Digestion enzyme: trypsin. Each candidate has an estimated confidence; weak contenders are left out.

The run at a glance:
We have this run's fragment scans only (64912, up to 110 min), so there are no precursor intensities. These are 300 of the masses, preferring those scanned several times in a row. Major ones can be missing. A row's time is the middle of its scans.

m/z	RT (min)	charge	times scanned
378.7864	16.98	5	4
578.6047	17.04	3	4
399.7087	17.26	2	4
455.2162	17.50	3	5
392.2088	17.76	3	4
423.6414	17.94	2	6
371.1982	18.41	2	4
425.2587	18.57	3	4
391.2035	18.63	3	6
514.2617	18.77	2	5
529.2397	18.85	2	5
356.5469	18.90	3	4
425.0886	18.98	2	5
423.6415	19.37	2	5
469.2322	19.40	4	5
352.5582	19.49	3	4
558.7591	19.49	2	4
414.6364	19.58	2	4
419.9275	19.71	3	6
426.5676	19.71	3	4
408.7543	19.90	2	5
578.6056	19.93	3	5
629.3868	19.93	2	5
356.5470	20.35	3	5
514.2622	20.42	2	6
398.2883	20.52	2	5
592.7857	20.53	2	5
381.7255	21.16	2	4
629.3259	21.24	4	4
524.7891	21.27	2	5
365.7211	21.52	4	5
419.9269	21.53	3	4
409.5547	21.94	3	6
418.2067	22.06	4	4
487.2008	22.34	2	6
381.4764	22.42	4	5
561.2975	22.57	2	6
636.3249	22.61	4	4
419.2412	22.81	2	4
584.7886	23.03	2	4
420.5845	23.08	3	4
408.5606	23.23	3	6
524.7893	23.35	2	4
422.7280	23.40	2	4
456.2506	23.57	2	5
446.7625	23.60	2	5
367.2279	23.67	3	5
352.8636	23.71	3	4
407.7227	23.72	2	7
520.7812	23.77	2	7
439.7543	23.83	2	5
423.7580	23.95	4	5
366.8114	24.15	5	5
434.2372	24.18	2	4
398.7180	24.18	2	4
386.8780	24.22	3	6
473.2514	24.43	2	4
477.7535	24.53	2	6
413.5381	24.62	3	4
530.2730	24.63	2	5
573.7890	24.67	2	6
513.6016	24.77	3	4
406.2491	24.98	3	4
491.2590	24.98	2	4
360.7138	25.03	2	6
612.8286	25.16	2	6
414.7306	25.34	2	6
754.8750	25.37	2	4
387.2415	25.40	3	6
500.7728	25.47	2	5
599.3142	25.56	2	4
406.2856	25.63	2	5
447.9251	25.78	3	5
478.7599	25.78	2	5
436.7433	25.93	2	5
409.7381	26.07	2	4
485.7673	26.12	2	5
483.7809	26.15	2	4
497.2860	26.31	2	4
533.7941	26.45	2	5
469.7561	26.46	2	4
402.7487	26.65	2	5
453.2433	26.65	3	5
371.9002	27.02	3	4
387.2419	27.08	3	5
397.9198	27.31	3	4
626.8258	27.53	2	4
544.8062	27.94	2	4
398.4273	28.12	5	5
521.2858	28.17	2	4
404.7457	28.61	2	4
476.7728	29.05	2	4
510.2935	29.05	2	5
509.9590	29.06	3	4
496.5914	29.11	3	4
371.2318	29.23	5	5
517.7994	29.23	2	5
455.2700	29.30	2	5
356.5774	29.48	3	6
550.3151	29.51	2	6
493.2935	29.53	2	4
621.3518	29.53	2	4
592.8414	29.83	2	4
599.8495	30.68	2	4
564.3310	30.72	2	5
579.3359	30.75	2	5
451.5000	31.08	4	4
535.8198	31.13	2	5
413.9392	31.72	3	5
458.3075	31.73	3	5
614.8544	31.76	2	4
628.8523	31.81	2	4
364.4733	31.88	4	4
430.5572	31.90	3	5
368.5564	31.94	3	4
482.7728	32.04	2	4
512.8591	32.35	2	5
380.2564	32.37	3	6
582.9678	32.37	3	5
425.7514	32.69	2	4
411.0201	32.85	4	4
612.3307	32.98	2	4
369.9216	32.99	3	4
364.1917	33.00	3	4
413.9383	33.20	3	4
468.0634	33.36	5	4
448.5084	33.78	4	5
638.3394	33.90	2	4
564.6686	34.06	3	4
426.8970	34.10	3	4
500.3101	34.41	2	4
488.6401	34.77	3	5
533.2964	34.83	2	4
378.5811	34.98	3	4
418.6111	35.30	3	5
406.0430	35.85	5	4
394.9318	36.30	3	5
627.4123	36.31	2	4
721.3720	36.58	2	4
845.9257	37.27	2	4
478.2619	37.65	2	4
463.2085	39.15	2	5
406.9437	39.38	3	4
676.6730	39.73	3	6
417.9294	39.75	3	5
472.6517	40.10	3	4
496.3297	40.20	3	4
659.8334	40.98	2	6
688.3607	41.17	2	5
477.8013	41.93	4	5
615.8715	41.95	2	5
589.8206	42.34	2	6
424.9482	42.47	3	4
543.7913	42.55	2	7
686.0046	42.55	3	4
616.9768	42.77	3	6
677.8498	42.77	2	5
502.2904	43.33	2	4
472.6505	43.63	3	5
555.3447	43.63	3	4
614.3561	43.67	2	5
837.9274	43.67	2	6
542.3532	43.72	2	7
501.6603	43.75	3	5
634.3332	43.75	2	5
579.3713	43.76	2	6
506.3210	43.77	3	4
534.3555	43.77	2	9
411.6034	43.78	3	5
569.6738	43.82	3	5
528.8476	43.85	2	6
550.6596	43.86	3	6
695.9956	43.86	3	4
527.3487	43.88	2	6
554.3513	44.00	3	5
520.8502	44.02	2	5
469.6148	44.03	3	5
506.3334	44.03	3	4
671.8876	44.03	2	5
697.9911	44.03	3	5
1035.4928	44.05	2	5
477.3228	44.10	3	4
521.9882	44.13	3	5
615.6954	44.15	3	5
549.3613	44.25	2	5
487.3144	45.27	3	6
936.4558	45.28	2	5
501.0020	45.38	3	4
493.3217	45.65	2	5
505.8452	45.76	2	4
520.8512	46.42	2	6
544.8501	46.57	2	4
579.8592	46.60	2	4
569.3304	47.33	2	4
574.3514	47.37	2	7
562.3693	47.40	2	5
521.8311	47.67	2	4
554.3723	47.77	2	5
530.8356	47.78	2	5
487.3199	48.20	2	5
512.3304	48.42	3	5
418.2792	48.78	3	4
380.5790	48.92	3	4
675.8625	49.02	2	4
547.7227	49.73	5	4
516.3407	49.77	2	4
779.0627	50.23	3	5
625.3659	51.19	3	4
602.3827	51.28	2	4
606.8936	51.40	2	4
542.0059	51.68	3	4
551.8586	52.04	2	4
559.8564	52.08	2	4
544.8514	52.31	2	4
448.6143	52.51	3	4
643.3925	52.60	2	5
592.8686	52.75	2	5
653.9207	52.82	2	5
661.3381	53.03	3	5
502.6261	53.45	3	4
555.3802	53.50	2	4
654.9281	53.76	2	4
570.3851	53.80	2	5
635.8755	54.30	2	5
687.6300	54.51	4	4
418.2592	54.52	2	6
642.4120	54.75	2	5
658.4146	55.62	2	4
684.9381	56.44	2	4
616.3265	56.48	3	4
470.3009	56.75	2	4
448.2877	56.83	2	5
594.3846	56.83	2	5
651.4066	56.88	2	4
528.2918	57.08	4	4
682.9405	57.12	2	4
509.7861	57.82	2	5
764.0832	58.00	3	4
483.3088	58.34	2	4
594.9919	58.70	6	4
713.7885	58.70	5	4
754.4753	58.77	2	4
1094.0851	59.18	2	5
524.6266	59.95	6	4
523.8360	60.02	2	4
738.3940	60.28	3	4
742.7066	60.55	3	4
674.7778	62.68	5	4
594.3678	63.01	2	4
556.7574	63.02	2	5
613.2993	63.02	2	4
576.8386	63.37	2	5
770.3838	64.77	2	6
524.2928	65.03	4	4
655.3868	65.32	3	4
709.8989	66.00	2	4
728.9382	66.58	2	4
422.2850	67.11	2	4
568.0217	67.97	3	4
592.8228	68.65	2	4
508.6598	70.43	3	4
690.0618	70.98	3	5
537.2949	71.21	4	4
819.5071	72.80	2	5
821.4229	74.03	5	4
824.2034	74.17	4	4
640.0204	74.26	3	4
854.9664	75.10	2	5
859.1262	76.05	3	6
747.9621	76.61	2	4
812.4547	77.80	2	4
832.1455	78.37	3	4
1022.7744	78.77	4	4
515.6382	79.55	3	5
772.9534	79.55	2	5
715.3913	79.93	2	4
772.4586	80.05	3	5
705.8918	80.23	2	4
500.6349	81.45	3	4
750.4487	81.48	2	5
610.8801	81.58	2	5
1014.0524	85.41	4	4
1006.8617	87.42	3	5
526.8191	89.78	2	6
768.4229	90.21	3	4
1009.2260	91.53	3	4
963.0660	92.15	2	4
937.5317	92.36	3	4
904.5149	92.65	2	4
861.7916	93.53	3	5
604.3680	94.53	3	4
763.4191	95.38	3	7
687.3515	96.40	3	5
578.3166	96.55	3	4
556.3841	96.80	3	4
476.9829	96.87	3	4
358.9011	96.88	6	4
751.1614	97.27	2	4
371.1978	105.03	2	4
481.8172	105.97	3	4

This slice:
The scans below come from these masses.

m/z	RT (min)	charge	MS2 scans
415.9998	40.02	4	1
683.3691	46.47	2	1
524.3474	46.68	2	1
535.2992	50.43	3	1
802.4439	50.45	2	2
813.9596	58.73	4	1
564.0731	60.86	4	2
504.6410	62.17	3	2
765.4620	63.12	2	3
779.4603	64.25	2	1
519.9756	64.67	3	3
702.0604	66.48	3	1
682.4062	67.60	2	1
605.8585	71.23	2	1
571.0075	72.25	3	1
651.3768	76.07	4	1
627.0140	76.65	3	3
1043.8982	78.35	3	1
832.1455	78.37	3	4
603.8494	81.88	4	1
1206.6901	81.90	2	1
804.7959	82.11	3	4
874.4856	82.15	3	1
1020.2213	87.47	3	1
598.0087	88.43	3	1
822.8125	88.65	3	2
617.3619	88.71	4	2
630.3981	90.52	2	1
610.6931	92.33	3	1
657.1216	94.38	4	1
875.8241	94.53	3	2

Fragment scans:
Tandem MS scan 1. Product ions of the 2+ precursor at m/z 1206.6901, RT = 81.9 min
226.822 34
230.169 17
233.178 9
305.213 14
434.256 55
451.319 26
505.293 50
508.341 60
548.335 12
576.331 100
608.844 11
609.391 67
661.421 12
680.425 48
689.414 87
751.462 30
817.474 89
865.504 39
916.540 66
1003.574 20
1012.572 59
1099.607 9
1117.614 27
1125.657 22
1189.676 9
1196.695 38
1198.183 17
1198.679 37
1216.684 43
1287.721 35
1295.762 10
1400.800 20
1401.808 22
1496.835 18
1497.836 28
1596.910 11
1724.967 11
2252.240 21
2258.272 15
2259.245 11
Ranking:
1. [+304.2071]-EAAIQVSNVAIFNAATGK[+304.2071] (0.99)
Fragment annotation:
305.21 → intact tag
434.26 → b1
451.32 → y1
505.29 → b2
508.34 → y2
548.34 → a3
576.33 → b3
609.39 → y3
661.42 → a4
680.43 → y4
689.41 → b4
751.46 → y5
817.47 → b5
865.50 → y6
916.54 → b6
1003.57 → b7
1012.57 → y7
1099.61 → b8-18
1117.61 → b8
1125.66 → y8
1196.70 → y9
1198.18 → precursor-17^2+
1198.68 → b9-18
1216.68 → b9
1287.72 → b10
1295.76 → y10
1400.80 → b11
1401.81 → b11 iso1
1496.84 → y12
1497.84 → y12 iso1

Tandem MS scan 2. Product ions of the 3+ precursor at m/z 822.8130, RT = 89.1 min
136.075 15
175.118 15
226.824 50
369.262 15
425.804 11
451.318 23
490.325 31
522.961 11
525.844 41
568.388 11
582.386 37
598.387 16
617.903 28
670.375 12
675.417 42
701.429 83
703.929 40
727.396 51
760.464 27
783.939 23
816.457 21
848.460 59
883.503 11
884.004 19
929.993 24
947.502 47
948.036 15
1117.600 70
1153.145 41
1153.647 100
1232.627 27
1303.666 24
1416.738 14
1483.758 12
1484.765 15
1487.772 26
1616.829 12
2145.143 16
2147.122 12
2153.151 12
Ranking:
1. [+304.2071]-K[+304.2071]IEALADGIMDAGLVSVR (0.99)
Fragment annotation:
175.12 → y1
369.26 → b1^2+
425.80 → b2^2+
490.33 → b3^2+
525.84 → b4^2+
582.39 → b5^2+
617.90 → b6^2+
675.42 → b7^2+
701.43 → y7
703.93 → b8^2+
760.46 → b9^2+
816.46 → y8
883.50 → b11^2+
884.00 → b11^2+ iso1
947.50 → y9
1117.60 → y11
1232.63 → y12
1303.67 → y13
1416.74 → y14
1616.83 → y16

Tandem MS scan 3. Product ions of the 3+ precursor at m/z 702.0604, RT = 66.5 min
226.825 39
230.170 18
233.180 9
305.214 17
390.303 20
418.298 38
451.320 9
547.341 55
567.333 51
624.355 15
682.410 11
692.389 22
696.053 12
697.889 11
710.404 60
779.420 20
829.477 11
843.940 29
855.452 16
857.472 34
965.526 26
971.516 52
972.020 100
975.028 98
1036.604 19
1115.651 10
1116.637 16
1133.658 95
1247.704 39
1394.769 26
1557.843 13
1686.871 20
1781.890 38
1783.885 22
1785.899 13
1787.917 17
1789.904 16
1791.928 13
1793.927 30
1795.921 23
Ranking:
1. [+304.2071]-IEYFNPGGSIK[+304.2071]DR (0.99)
Fragment annotation:
305.21 → intact tag
390.30 → a1
418.30 → b1
547.34 → b2
567.33 → y8^2+
624.36 → y9^2+
682.41 → a3
692.39 → b3-18
696.05 → precursor-18^3+
697.89 → y10^2+
710.40 → b3
779.42 → y11^2+
829.48 → a4
843.94 → y12^2+
857.47 → b4
965.53 → b12^2+
971.52 → b5
1036.60 → y7
1115.65 → y8-18
1116.64 → y8-17
1133.66 → y8
1247.70 → y9
1394.77 → y10
1557.84 → y11
1686.87 → y12

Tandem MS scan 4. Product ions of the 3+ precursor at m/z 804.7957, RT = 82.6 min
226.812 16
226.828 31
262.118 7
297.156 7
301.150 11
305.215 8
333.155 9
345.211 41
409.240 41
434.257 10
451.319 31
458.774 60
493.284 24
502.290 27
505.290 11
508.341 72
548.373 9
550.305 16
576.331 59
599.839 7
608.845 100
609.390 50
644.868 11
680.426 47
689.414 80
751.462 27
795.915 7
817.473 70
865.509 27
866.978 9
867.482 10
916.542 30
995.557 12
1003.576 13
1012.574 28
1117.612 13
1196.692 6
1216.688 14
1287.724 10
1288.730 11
Same neutral mass as scan 1, at another charge. The peaks in common include that scan's y1, y2, y3, y4, y5, y6, y7 and y9.
Ranking:
1. [+304.2071]-EAAIQVSNVAIFNAATGK[+304.2071] (0.99)
Fragment annotation:
262.12 → int. FN
301.15 → int. VSN
305.22 → intact tag
333.16 → int. FNA
434.26 → b1
451.32 → y1
505.29 → b2
508.34 → y2
576.33 → b3
609.39 → y3
680.43 → y4
689.41 → b4
751.46 → y5
817.47 → b5
865.51 → y6
916.54 → b6
995.56 → y7-17
1003.58 → b7
1012.57 → y7
1117.61 → b8
1196.69 → y9
1216.69 → b9
1287.72 → b10
1288.73 → b10 iso1

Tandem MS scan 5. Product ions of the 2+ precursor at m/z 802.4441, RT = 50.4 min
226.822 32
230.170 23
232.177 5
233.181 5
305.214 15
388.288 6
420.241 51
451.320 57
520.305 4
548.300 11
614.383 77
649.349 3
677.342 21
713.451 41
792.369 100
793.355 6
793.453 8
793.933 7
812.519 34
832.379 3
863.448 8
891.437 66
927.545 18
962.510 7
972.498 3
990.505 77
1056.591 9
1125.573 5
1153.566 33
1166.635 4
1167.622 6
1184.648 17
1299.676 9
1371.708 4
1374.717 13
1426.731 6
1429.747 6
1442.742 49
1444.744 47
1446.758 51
Ranking:
1. [+304.2071]-DQEDVVYK[+304.2071] (0.99)
Fragment annotation:
305.21 → intact tag
420.24 → b1
451.32 → y1
520.31 → a2
548.30 → b2
614.38 → y2
649.35 → a3
677.34 → b3
713.45 → y3
792.37 → b4
793.93 → precursor-17^2+
812.52 → y4
863.45 → a5
891.44 → b5
927.55 → y5
962.51 → a6
972.50 → b6-18
990.51 → b6
1056.59 → y6
1125.57 → a7
1153.57 → b7
1166.64 → y7-18
1167.62 → y7-17
1184.65 → y7

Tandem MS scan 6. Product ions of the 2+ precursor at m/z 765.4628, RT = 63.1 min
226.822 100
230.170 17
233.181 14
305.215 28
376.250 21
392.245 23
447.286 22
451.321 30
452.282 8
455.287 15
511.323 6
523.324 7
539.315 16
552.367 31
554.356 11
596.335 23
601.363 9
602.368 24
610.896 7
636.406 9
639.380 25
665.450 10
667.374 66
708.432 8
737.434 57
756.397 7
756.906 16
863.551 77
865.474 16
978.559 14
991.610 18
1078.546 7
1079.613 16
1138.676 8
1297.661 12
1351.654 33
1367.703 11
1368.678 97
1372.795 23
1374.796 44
Ranking:
1. [+304.2071]-SFGAPTITK[+304.2071] (0.99)
Fragment annotation:
305.22 → intact tag
392.25 → b1
451.32 → y1
511.32 → a2
539.32 → b2
552.37 → y2
596.34 → b3
639.38 → a4
665.45 → y3
667.37 → b4
863.55 → y5
865.47 → b6
978.56 → b7
991.61 → y7
1079.61 → b8
1138.68 → y8

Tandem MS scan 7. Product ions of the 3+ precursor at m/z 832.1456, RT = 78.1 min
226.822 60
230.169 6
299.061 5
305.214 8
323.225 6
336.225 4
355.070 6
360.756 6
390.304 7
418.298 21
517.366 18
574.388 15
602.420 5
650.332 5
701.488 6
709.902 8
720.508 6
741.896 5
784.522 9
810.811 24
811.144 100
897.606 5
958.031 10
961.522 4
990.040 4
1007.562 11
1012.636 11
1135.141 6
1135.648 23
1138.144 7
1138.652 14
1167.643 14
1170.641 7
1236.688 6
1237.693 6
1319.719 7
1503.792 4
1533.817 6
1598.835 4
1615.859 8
Ranking:
1. [+304.2071]-LVGPLIDVM[+15.9949]GSAGEDLK[+304.2071]R (0.90)
Fragment annotation:
305.21 → intact tag
360.76 → y3^2+
390.30 → a1
418.30 → b1
517.37 → b2
574.39 → b3
709.90 → y11-64^2+
720.51 → y3
741.90 → y11^2+
784.52 → b5
810.81 → precursor-64^3+
897.61 → b6
1012.64 → b7
1236.69 → y9
1237.69 → y9 iso1
1319.72 → y10-64
1533.82 → y12-64

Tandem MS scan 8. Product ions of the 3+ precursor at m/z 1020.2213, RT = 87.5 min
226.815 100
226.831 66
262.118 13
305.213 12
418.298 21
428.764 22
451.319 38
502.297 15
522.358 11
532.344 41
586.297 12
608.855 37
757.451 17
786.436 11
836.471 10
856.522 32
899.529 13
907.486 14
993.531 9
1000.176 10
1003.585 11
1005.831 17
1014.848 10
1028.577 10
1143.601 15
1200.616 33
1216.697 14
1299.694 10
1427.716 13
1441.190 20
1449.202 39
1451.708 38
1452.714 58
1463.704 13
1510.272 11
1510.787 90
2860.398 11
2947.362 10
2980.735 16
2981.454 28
Ranking:
1. [+304.2071]-AGVPAGVFNVVTGSAGAVGN[+0.9840]ELTSNPLVR (0.90)
Fragment annotation:
305.21 → intact tag
532.34 → b3
586.30 → int. PAGVFN
757.45 → b6
786.44 → y7
856.52 → b7
899.53 → y8
1003.59 → b8
1028.58 → y9
1143.60 → y10
1200.62 → y11
1216.70 → b10
1299.69 → y12

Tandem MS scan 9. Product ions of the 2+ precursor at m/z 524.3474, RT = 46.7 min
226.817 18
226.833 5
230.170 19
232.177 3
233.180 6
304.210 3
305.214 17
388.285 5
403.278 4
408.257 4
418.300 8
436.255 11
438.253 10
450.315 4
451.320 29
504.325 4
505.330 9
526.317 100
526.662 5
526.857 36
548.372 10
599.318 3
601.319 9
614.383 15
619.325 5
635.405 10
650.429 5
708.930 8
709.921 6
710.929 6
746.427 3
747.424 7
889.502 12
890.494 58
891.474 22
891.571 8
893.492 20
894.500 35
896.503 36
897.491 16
Ranking: no confident match

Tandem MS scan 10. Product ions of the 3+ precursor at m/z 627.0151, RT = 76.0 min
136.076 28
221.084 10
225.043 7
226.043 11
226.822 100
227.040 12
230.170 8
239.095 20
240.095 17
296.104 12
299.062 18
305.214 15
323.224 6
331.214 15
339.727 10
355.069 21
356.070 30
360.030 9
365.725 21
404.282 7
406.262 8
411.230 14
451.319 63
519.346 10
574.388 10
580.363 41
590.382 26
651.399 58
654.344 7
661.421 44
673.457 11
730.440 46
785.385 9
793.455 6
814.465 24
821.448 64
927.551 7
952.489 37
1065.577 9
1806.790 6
Ranking:
1. [+304.2071]-TLAAC[+57.0215]MLYAEK[+304.2071] (0.65)
2. [+304.2071]-TIAAC[+57.0215]MIYAEK[+304.2071] (0.35)
The I/L forms fit the peaks equally well.
Fragment annotation for the first candidate:
136.08 → imm(Y)
305.21 → intact tag
406.26 → b1
451.32 → y1
519.35 → b2
580.36 → y2
590.38 → b3
651.40 → y3
661.42 → b4
793.46 → a5
814.47 → y4
821.45 → b5
927.55 → y5
952.49 → b6
1065.58 → b7

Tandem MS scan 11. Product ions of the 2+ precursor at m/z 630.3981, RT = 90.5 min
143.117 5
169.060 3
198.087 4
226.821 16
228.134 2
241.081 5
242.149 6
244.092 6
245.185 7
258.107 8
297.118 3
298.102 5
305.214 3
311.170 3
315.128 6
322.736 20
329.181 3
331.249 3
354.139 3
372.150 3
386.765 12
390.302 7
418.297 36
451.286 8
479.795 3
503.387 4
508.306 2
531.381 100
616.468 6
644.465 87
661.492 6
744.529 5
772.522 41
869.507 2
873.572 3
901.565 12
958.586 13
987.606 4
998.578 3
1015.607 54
Ranking:
1. [+304.2071]-LLLQEGGLI (0.99)
Fragment annotation:
228.13 → int. GGL
242.15 → int. LQ
244.09 → int. EGG
245.19 → y2
258.11 → int. QE
297.12 → int. QEG-18
305.21 → intact tag
315.13 → int. QEG
372.15 → int. QEGG
390.30 → a1
418.30 → b1
503.39 → a2
531.38 → b2
616.47 → a3
644.47 → b3
744.53 → a4
772.52 → b4
873.57 → a5
901.57 → b5
958.59 → b6
987.61 → a7
998.58 → b7-17
1015.61 → b7

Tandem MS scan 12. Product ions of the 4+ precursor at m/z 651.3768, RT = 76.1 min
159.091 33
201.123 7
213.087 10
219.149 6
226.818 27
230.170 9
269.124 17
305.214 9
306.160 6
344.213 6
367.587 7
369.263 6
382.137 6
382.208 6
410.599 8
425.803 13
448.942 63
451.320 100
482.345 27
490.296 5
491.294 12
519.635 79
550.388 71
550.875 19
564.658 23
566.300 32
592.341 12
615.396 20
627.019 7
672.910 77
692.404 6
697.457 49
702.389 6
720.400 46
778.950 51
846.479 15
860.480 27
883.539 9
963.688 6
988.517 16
Ranking:
1. [+304.2071]-K[+304.2071]LIHEDPDYWFVK[+304.2071] (0.99)
Fragment annotation:
159.09 → imm(W)
213.09 → int. DP
305.21 → intact tag
367.59 → b4^3+
369.26 → b1^2+
382.14 → int. HED
410.60 → b5^3+
425.80 → b2^2+
448.94 → b6^3+
451.32 → y1
482.35 → b3^2+
519.64 → b8^3+
550.39 → y2
550.88 → b4^2+
615.40 → b5^2+
672.91 → b6^2+
697.46 → y3
778.95 → b8^2+
860.48 → b9^2+
883.54 → y4
963.69 → b3

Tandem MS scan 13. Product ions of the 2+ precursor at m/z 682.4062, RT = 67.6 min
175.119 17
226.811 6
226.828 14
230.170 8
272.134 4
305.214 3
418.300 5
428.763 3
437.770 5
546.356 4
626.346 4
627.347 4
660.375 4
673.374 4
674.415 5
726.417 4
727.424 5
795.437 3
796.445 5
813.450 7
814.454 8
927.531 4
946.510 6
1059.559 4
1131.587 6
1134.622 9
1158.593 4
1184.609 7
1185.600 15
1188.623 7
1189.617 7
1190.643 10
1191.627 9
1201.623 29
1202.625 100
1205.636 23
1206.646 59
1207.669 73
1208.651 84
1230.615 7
Ranking:
1. [+304.2071]-LQQVTMLAR (0.90)
Fragment annotation:
175.12 → y1
305.21 → intact tag
418.30 → b1
546.36 → b2
673.37 → y6-17
674.42 → b3
946.51 → y8

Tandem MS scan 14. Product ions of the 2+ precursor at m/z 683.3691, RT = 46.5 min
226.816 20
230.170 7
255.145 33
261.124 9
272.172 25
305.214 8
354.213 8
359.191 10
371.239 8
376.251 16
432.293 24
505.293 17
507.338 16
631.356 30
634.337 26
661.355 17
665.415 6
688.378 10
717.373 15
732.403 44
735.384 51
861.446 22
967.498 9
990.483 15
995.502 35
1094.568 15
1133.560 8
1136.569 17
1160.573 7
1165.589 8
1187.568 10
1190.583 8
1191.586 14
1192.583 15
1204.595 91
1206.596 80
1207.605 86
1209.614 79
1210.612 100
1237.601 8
Ranking:
1. [+304.2071]-AEETPYVPR (0.99)
Fragment annotation:
255.15 → y2-17
272.17 → y2
305.21 → intact tag
354.21 → y3-17
371.24 → y3
376.25 → b1
505.29 → b2
631.36 → y5
634.34 → b3
717.37 → b4-18
732.40 → y6
735.38 → b4
861.45 → y7
967.50 → a6
990.48 → y8
995.50 → b6
1094.57 → b7

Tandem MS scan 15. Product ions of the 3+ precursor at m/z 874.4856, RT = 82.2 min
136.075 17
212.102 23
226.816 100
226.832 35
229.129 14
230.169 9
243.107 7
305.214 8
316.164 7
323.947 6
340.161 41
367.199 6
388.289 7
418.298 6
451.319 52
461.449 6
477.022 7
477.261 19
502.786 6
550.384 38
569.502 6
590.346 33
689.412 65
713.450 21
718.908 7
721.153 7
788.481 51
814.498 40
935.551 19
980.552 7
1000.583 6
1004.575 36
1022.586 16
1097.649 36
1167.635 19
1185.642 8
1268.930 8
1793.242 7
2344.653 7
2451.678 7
Ranking:
1. [+304.2071]-GDIVVFSYPNQPSVTYVK[+304.2071] (0.99)
Fragment annotation:
136.08 → imm(Y)
212.10 → int. PN
243.11 → int. NQ
305.21 → intact tag
340.16 → int. PNQ
451.32 → y1
477.26 → b2
550.38 → y2
590.35 → b3
689.41 → b4
713.45 → y3
718.91 → y10^2+
788.48 → b5
814.50 → y4
935.55 → b6
1004.58 → b7-18
1022.59 → b7
1097.65 → y7
1167.64 → b8-18
1185.64 → b8

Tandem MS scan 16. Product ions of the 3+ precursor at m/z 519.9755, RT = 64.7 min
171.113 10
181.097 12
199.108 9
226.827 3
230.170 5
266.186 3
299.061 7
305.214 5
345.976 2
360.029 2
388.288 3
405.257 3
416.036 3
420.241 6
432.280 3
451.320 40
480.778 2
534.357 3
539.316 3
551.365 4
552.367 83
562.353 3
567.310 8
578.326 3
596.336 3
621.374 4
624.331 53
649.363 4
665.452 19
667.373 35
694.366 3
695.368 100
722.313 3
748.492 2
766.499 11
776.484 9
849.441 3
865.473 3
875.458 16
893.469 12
Compared with scan 6, this peptide measures about 27.99 Da heavier. Recurring here: that scan's y1, y2 and y3. Shifted by that mass: scan 6's b1 to 420.24, b2 to 567.31, b3 to 624.33, b4 to 695.37, b6 to 893.47.
Ranking:
1. [+304.2071]-S[+27.9949]FGAPTITK[+304.2071] (0.90)
Fragment annotation:
171.11 → int. PT-28
181.10 → int. PT-18
199.11 → int. PT
305.21 → intact tag
420.24 → b1
432.28 → y5^2+
451.32 → y1
534.36 → y2-18
539.32 → a2
552.37 → y2
567.31 → b2
596.34 → a3
624.33 → b3
665.45 → y3
667.37 → a4
695.37 → b4
748.49 → y4-18
766.50 → y4
865.47 → a6
875.46 → b6-18
893.47 → b6

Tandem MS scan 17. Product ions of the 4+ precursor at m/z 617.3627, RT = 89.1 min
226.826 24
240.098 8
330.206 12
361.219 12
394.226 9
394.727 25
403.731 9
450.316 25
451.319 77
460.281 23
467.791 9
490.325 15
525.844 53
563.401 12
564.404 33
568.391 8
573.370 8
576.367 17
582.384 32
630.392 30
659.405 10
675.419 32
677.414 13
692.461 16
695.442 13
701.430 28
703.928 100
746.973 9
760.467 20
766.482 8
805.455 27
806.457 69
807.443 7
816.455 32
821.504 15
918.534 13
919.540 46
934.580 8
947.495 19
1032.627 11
The same neutral mass as scan 2, at another charge and at about the same time. The peaks in common include scan 2's b4^2+, b5^2+, b7^2+, b8^2+, b9^2+, y7, y8 and y9.
Ranking:
1. [+304.2071]-K[+304.2071]IEALADGIMDAGLVSVR (0.99)
Fragment annotation:
361.22 → y3
460.28 → y4
490.33 → b3^2+
525.84 → b4^2+
573.37 → y5
582.38 → b5^2+
630.39 → y6
675.42 → b7^2+
701.43 → y7
703.93 → b8^2+
760.47 → b9^2+
816.46 → y8
947.50 → y9

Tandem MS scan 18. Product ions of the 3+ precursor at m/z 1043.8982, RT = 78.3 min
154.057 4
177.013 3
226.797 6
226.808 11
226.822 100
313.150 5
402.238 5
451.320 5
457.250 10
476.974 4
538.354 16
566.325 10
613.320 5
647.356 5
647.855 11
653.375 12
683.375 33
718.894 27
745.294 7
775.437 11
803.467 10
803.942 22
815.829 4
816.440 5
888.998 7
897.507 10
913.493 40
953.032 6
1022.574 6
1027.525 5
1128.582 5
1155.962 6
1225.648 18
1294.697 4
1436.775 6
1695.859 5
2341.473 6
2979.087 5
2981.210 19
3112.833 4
Ranking:
1. [+304.2071]-RGAVDQTVYAALGLGQPTNPYDSK[+304.2071] (0.99)
Fragment annotation:
313.15 → int. PTN
402.24 → b5^2+
451.32 → y1
457.25 → y5^2+
538.35 → y2
566.33 → b8^2+
613.32 → y8^2+
647.86 → b9^2+
653.38 → y3
683.38 → b10^2+
718.89 → b11^2+
775.44 → b12^2+
803.47 → b5
803.94 → b13^2+
816.44 → y4
889.00 → b15^2+
913.49 → y5
953.03 → b16^2+
1027.53 → y6
1128.58 → y7
1225.65 → y8
1294.70 → b9
1436.78 → b11

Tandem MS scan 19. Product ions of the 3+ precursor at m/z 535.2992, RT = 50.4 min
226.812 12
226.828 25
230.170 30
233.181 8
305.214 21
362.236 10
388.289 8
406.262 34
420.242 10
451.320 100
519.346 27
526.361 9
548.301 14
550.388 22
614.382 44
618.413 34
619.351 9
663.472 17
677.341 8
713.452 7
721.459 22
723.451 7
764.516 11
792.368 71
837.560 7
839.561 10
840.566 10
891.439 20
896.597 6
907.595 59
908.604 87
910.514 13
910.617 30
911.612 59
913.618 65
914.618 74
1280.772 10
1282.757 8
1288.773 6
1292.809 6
Same neutral mass as scan 5, in a different charge state and at about the same time. Recurring here: that scan's b1, b2, b3, b4, b5, y1, y2 and y3.
Ranking:
1. [+304.2071]-DQEDVVYK[+304.2071] (0.99)
Fragment annotation:
305.21 → intact tag
420.24 → b1
451.32 → y1
548.30 → b2
614.38 → y2
677.34 → b3
713.45 → y3
792.37 → b4
891.44 → b5
910.51 → y5-17

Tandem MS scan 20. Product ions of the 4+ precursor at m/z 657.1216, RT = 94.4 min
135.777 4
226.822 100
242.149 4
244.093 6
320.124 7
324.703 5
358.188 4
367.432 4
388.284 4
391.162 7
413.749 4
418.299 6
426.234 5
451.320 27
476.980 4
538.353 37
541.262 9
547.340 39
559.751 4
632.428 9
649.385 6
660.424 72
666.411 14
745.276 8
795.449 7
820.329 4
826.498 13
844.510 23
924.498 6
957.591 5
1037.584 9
Ranking:
1. [+304.2071]-LELPSLQDFGALLEEQSK[+304.2071] (0.99)
Fragment annotation:
242.15 → int. LQ
244.09 → int. QD
320.12 → int. DFG
324.70 → y3-18^2+
391.16 → int. QDF
418.30 → b1
426.23 → int. PSLQ
451.32 → y1
538.35 → y2
541.26 → int. PSLQD
547.34 → b2
632.43 → a3
649.39 → y3-17
660.42 → b3
666.41 → y3
795.45 → y4
826.50 → b5-18
844.51 → b5
924.50 → y5
957.59 → b6
1037.58 → y6

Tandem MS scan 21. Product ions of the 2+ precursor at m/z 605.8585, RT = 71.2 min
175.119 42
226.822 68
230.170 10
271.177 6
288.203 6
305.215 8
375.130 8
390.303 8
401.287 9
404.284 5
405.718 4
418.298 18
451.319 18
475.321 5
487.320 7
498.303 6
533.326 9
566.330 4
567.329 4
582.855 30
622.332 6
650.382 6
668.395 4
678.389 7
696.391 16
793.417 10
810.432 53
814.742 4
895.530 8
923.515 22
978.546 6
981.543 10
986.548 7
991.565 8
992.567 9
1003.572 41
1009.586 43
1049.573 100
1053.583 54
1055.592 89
Ranking:
1. [+304.2071]-IS[+27.9949]YNLLR (0.90)
Fragment annotation:
175.12 → y1
271.18 → y2-17
288.20 → y2
305.22 → intact tag
390.30 → a1
401.29 → y3
418.30 → b1
498.30 → y4-17
533.33 → b2
668.40 → a3
678.39 → y5
696.39 → b3
793.42 → y6
810.43 → b4
923.52 → b5

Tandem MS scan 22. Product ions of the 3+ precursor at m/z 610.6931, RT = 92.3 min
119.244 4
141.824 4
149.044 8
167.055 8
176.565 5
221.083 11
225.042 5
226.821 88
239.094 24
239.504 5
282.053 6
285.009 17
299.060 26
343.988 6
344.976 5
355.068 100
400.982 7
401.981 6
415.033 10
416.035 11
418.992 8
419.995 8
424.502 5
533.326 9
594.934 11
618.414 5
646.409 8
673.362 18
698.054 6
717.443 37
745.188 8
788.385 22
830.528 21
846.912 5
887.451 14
Ranking:
1. [+304.2071]-LDLALLVDGLQAER (0.99)
Fragment annotation:
533.33 → b2
618.41 → a3
646.41 → b3
673.36 → y6
717.44 → b4
788.39 → y7
830.53 → b5
887.45 → y8

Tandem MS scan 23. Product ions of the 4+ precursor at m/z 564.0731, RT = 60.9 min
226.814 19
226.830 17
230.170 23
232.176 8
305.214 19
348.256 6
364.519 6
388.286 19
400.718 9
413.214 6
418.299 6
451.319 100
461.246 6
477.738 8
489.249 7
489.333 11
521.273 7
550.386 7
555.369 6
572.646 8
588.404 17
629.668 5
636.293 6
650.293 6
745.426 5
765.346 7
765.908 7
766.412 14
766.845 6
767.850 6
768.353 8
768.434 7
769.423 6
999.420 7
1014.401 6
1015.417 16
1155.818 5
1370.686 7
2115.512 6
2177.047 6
Ranking: no reliable match

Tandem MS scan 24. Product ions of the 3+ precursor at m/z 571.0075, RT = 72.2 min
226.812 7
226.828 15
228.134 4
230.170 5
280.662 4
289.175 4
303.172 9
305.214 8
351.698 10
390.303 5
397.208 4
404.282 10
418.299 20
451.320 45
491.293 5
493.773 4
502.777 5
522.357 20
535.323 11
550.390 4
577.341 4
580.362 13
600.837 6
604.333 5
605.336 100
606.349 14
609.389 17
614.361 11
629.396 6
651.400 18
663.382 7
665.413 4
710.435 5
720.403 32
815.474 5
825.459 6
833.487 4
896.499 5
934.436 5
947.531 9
Ranking:
1. [+304.2071]-VMANLNIAEK[+304.2071] (0.99)
Fragment annotation:
305.21 → intact tag
404.28 → b1
451.32 → y1
535.32 → b2
580.36 → y2
651.40 → y3
720.40 → b4
815.47 → b5-18
833.49 → b5
947.53 → b6

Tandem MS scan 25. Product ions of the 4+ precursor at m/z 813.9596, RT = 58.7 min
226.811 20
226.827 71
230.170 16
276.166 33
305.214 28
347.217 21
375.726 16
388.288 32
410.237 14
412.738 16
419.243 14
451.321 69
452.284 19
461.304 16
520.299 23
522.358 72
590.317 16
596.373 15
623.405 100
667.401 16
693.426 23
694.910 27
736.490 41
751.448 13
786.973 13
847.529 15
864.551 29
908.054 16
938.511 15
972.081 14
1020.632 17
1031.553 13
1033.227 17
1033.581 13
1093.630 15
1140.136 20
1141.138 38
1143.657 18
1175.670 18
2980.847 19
Ranking:
1. MPYK[+304.2071]GSVENGAYK[+304.2071]AQGVQLTAK[+304.2071] (0.90)
Fragment annotation:
305.21 → intact tag
412.74 → b4^2+
451.32 → y1
522.36 → y2
596.37 → int. YK[+304.2071]
623.41 → y3
693.43 → int. PYK[+304.2071]
736.49 → y4
847.53 → y5-17
864.55 → y5
908.05 → y11^2+
972.08 → y13^2+
1020.63 → y7
1093.63 → y15^2+

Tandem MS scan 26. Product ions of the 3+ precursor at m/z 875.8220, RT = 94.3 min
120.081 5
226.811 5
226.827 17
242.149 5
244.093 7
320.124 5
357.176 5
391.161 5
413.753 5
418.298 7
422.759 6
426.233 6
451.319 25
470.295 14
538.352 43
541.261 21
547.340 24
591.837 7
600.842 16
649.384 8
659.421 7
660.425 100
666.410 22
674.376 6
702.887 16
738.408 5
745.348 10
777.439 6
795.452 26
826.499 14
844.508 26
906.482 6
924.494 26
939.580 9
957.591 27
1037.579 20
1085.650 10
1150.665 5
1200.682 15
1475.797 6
Same neutral mass as scan 20, in a different charge state and at about the same time. The peaks in common include that scan's b5, b6, y1, y2, y3, y4, y5 and y6.
Ranking:
1. [+304.2071]-LELPSLQDFGALLEEQSK[+304.2071] (0.99)
Fragment annotation:
120.08 → imm(F)
242.15 → int. LQ
244.09 → int. QD
320.12 → int. DFG
357.18 → int. LQD
391.16 → int. QDF
418.30 → b1
426.23 → int. PSLQ
451.32 → y1
538.35 → y2
541.26 → int. PSLQD
547.34 → b2
649.38 → y3-17
660.43 → b3
666.41 → y3
777.44 → y4-18
795.45 → y4
826.50 → b5-18
844.51 → b5
906.48 → y5-18
924.49 → y5
939.58 → b6-18
957.59 → b6
1037.58 → y6
1085.65 → b7
1150.67 → y7
1200.68 → b8
1475.80 → b11

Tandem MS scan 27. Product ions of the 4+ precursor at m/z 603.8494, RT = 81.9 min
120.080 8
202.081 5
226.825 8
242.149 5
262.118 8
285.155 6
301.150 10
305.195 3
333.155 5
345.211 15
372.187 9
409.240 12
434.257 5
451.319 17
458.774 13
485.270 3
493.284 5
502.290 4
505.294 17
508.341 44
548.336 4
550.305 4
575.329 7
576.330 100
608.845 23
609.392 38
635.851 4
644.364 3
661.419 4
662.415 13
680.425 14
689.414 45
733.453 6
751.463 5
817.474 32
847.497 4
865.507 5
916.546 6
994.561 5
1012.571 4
Same neutral mass as scan 1, at another charge and at about the same time. Recurring here: that scan's b6, y1, y2, y3, y4, y5, y6 and y7.
Ranking:
1. [+304.2071]-EAAIQVSNVAIFNAATGK[+304.2071] (0.99)
Fragment annotation:
120.08 → imm(F)
202.08 → int. SN
242.15 → int. IQ
262.12 → int. FN
285.16 → int. NVA
301.15 → int. VSN
305.20 → y3^2+
333.16 → int. FNA
372.19 → int. SNVA
434.26 → b1
451.32 → y1
505.29 → b2
508.34 → y2
548.34 → a3
576.33 → b3
609.39 → y3
661.42 → a4
662.42 → y4-18
680.43 → y4
689.41 → b4
733.45 → y5-18
751.46 → y5
817.47 → b5
847.50 → y6-18
865.51 → y6
916.55 → b6
994.56 → y7-18
1012.57 → y7

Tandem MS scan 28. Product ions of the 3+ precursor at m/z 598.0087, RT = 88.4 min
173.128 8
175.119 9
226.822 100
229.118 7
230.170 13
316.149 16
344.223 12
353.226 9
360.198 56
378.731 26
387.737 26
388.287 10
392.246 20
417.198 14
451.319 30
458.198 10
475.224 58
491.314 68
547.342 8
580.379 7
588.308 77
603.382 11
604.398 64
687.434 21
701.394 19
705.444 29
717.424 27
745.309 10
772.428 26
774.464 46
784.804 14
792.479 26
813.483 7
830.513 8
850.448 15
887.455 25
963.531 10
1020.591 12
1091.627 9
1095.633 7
Ranking:
1. [+304.2071]-SVLTSLDAILN[+0.9840]GQR (0.98)
Fragment annotation:
175.12 → y1
229.12 → int. LD
316.15 → int. SLD
360.20 → y3
392.25 → b1
417.20 → int. TSLD
458.20 → y4-17
475.22 → y4
491.31 → b2
588.31 → y5
604.40 → b3
687.43 → b4-18
701.39 → y6
705.44 → b4
772.43 → y7
774.46 → b5-18
792.48 → b5
887.46 → y8
1020.59 → b7
1091.63 → b8

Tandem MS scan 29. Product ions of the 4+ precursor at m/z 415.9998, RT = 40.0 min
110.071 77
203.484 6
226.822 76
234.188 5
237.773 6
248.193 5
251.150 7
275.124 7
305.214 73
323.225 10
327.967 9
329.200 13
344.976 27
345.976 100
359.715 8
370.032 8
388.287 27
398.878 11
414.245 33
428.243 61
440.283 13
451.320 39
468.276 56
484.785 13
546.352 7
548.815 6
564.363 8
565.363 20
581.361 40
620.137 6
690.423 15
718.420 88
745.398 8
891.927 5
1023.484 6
Ranking:
1. [+304.2071]-YIHHLQNK[+304.2071] (0.99)
Fragment annotation:
110.07 → imm(H)
251.15 → int. IH
275.12 → int. HH
305.21 → intact tag
359.72 → b3^2+
428.24 → b4^2+
440.28 → a1
451.32 → y1
468.28 → b1
484.79 → b5^2+
548.82 → b6^2+
565.36 → y2
581.36 → b2
690.42 → a3
718.42 → b3

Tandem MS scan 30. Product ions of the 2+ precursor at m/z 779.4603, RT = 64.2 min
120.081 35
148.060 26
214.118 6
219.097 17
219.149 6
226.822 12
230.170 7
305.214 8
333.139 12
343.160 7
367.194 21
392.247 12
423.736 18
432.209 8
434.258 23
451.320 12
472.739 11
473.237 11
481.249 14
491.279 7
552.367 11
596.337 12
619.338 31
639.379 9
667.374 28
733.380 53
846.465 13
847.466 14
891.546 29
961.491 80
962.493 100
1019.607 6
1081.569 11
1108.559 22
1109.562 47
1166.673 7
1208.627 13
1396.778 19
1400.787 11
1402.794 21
Against scan 6, the neutral mass is about 27.99 Da heavier. Recurring here: that scan's b1, b3, b4, y1 and y2. Moved by the same mass: scan 6's y5 to 891.55, y7 to 1019.61, y8 to 1166.67.
Ranking:
1. [+304.2071]-SFGAPT[+27.9949]ITK[+304.2071] (0.60)
2. [+304.2071]-SFGAPTIT[+27.9949]K[+304.2071] (0.15)
These differ only in where the modification sits.
Fragment annotation for the first candidate:
120.08 → imm(F)
305.21 → intact tag
392.25 → b1
451.32 → y1
552.37 → y2
596.34 → b3
639.38 → a4
667.37 → b4
891.55 → y5
1019.61 → y7
1166.67 → y8

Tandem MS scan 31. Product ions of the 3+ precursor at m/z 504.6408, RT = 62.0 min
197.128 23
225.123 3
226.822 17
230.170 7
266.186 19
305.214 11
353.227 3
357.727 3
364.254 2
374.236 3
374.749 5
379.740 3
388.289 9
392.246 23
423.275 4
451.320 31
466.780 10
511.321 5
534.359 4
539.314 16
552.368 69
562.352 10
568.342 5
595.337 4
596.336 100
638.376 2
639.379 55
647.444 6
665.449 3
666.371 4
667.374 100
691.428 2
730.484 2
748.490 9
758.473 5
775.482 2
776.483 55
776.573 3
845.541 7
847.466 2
Relative to scan 6, the neutral mass is about 18.01 Da lighter. Shared peaks include scan 6's b1, b2, b3, b4, y1, y2 and y3. Moved by the same mass: scan 6's b6 to 847.47, y5 to 845.54.
Ranking:
1. [+304.2071]-SFGAPT[-18.0106]ITK[+304.2071] (0.90)
Fragment annotation:
197.13 → int. T[-18.0106]I
305.21 → intact tag
364.25 → a1
374.75 → y4^2+
392.25 → b1
423.28 → y5^2+
451.32 → y1
511.32 → a2
534.36 → y2-18
539.31 → b2
552.37 → y2
568.34 → a3
596.34 → b3
639.38 → a4
647.44 → y3-18
665.45 → y3
667.37 → b4
730.48 → y4-18
748.49 → y4
845.54 → y5
847.47 → b6

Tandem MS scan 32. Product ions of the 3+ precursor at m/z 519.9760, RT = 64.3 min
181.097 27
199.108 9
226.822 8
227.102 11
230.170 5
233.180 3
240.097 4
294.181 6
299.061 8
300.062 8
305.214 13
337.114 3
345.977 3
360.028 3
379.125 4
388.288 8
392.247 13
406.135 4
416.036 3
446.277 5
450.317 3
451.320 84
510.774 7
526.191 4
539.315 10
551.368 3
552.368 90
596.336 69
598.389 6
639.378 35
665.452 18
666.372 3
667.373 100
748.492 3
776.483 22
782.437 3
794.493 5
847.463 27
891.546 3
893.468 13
The same precursor as scan 16 and at about the same time. A modification may sit on another residue here, which would move the fragments between the two sites. Recurring here: that scan's b6, y1, y2 and y3.
Ranking:
1. [+304.2071]-SFGAPT[+27.9949]ITK[+304.2071] (0.90)
Fragment annotation:
199.11 → int. PT[+27.9949]-28
227.10 → int. PT[+27.9949]
305.21 → intact tag
392.25 → b1
446.28 → y5^2+
451.32 → y1
539.32 → b2
552.37 → y2
596.34 → b3
639.38 → a4
665.45 → y3
667.37 → b4
776.48 → y4-18
794.49 → y4
891.55 → y5
893.47 → b6

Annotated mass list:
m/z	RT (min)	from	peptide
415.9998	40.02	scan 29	[+304.2071]-YIHHLQNK[+304.2071]
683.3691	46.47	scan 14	[+304.2071]-AEETPYVPR
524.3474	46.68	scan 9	no label
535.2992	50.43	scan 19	[+304.2071]-DQEDVVYK[+304.2071]
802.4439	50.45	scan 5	[+304.2071]-DQEDVVYK[+304.2071]
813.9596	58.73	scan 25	MPYK[+304.2071]GSVENGAYK[+304.2071]AQGVQLTAK[+304.2071]
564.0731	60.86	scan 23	no label
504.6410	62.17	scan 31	[+304.2071]-SFGAPT[-18.0106]ITK[+304.2071]
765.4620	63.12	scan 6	[+304.2071]-SFGAPTITK[+304.2071]
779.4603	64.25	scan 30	[+304.2071]-SFGAPT[+27.9949]ITK[+304.2071] (uncertain)
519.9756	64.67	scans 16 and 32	[+304.2071]-S[+27.9949]FGAPTITK[+304.2071]
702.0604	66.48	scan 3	[+304.2071]-IEYFNPGGSIK[+304.2071]DR
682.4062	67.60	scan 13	[+304.2071]-LQQVTMLAR
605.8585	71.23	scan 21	[+304.2071]-IS[+27.9949]YNLLR
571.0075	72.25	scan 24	[+304.2071]-VMANLNIAEK[+304.2071]
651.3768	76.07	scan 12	[+304.2071]-K[+304.2071]LIHEDPDYWFVK[+304.2071]
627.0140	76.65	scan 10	[+304.2071]-TLAAC[+57.0215]MLYAEK[+304.2071] (I or L uncertain)
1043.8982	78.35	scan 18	[+304.2071]-RGAVDQTVYAALGLGQPTNPYDSK[+304.2071]
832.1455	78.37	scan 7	[+304.2071]-LVGPLIDVM[+15.9949]GSAGEDLK[+304.2071]R
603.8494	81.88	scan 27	[+304.2071]-EAAIQVSNVAIFNAATGK[+304.2071]
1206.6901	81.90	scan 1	[+304.2071]-EAAIQVSNVAIFNAATGK[+304.2071]
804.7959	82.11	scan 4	[+304.2071]-EAAIQVSNVAIFNAATGK[+304.2071]
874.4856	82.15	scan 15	[+304.2071]-GDIVVFSYPNQPSVTYVK[+304.2071]
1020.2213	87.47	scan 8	[+304.2071]-AGVPAGVFNVVTGSAGAVGN[+0.9840]ELTSNPLVR
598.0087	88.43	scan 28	[+304.2071]-SVLTSLDAILN[+0.9840]GQR
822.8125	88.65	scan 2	[+304.2071]-K[+304.2071]IEALADGIMDAGLVSVR
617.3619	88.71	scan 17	[+304.2071]-K[+304.2071]IEALADGIMDAGLVSVR
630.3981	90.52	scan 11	[+304.2071]-LLLQEGGLI
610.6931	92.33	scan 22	[+304.2071]-LDLALLVDGLQAER
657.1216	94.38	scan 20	[+304.2071]-LELPSLQDFGALLEEQSK[+304.2071]
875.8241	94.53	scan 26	[+304.2071]-LELPSLQDFGALLEEQSK[+304.2071]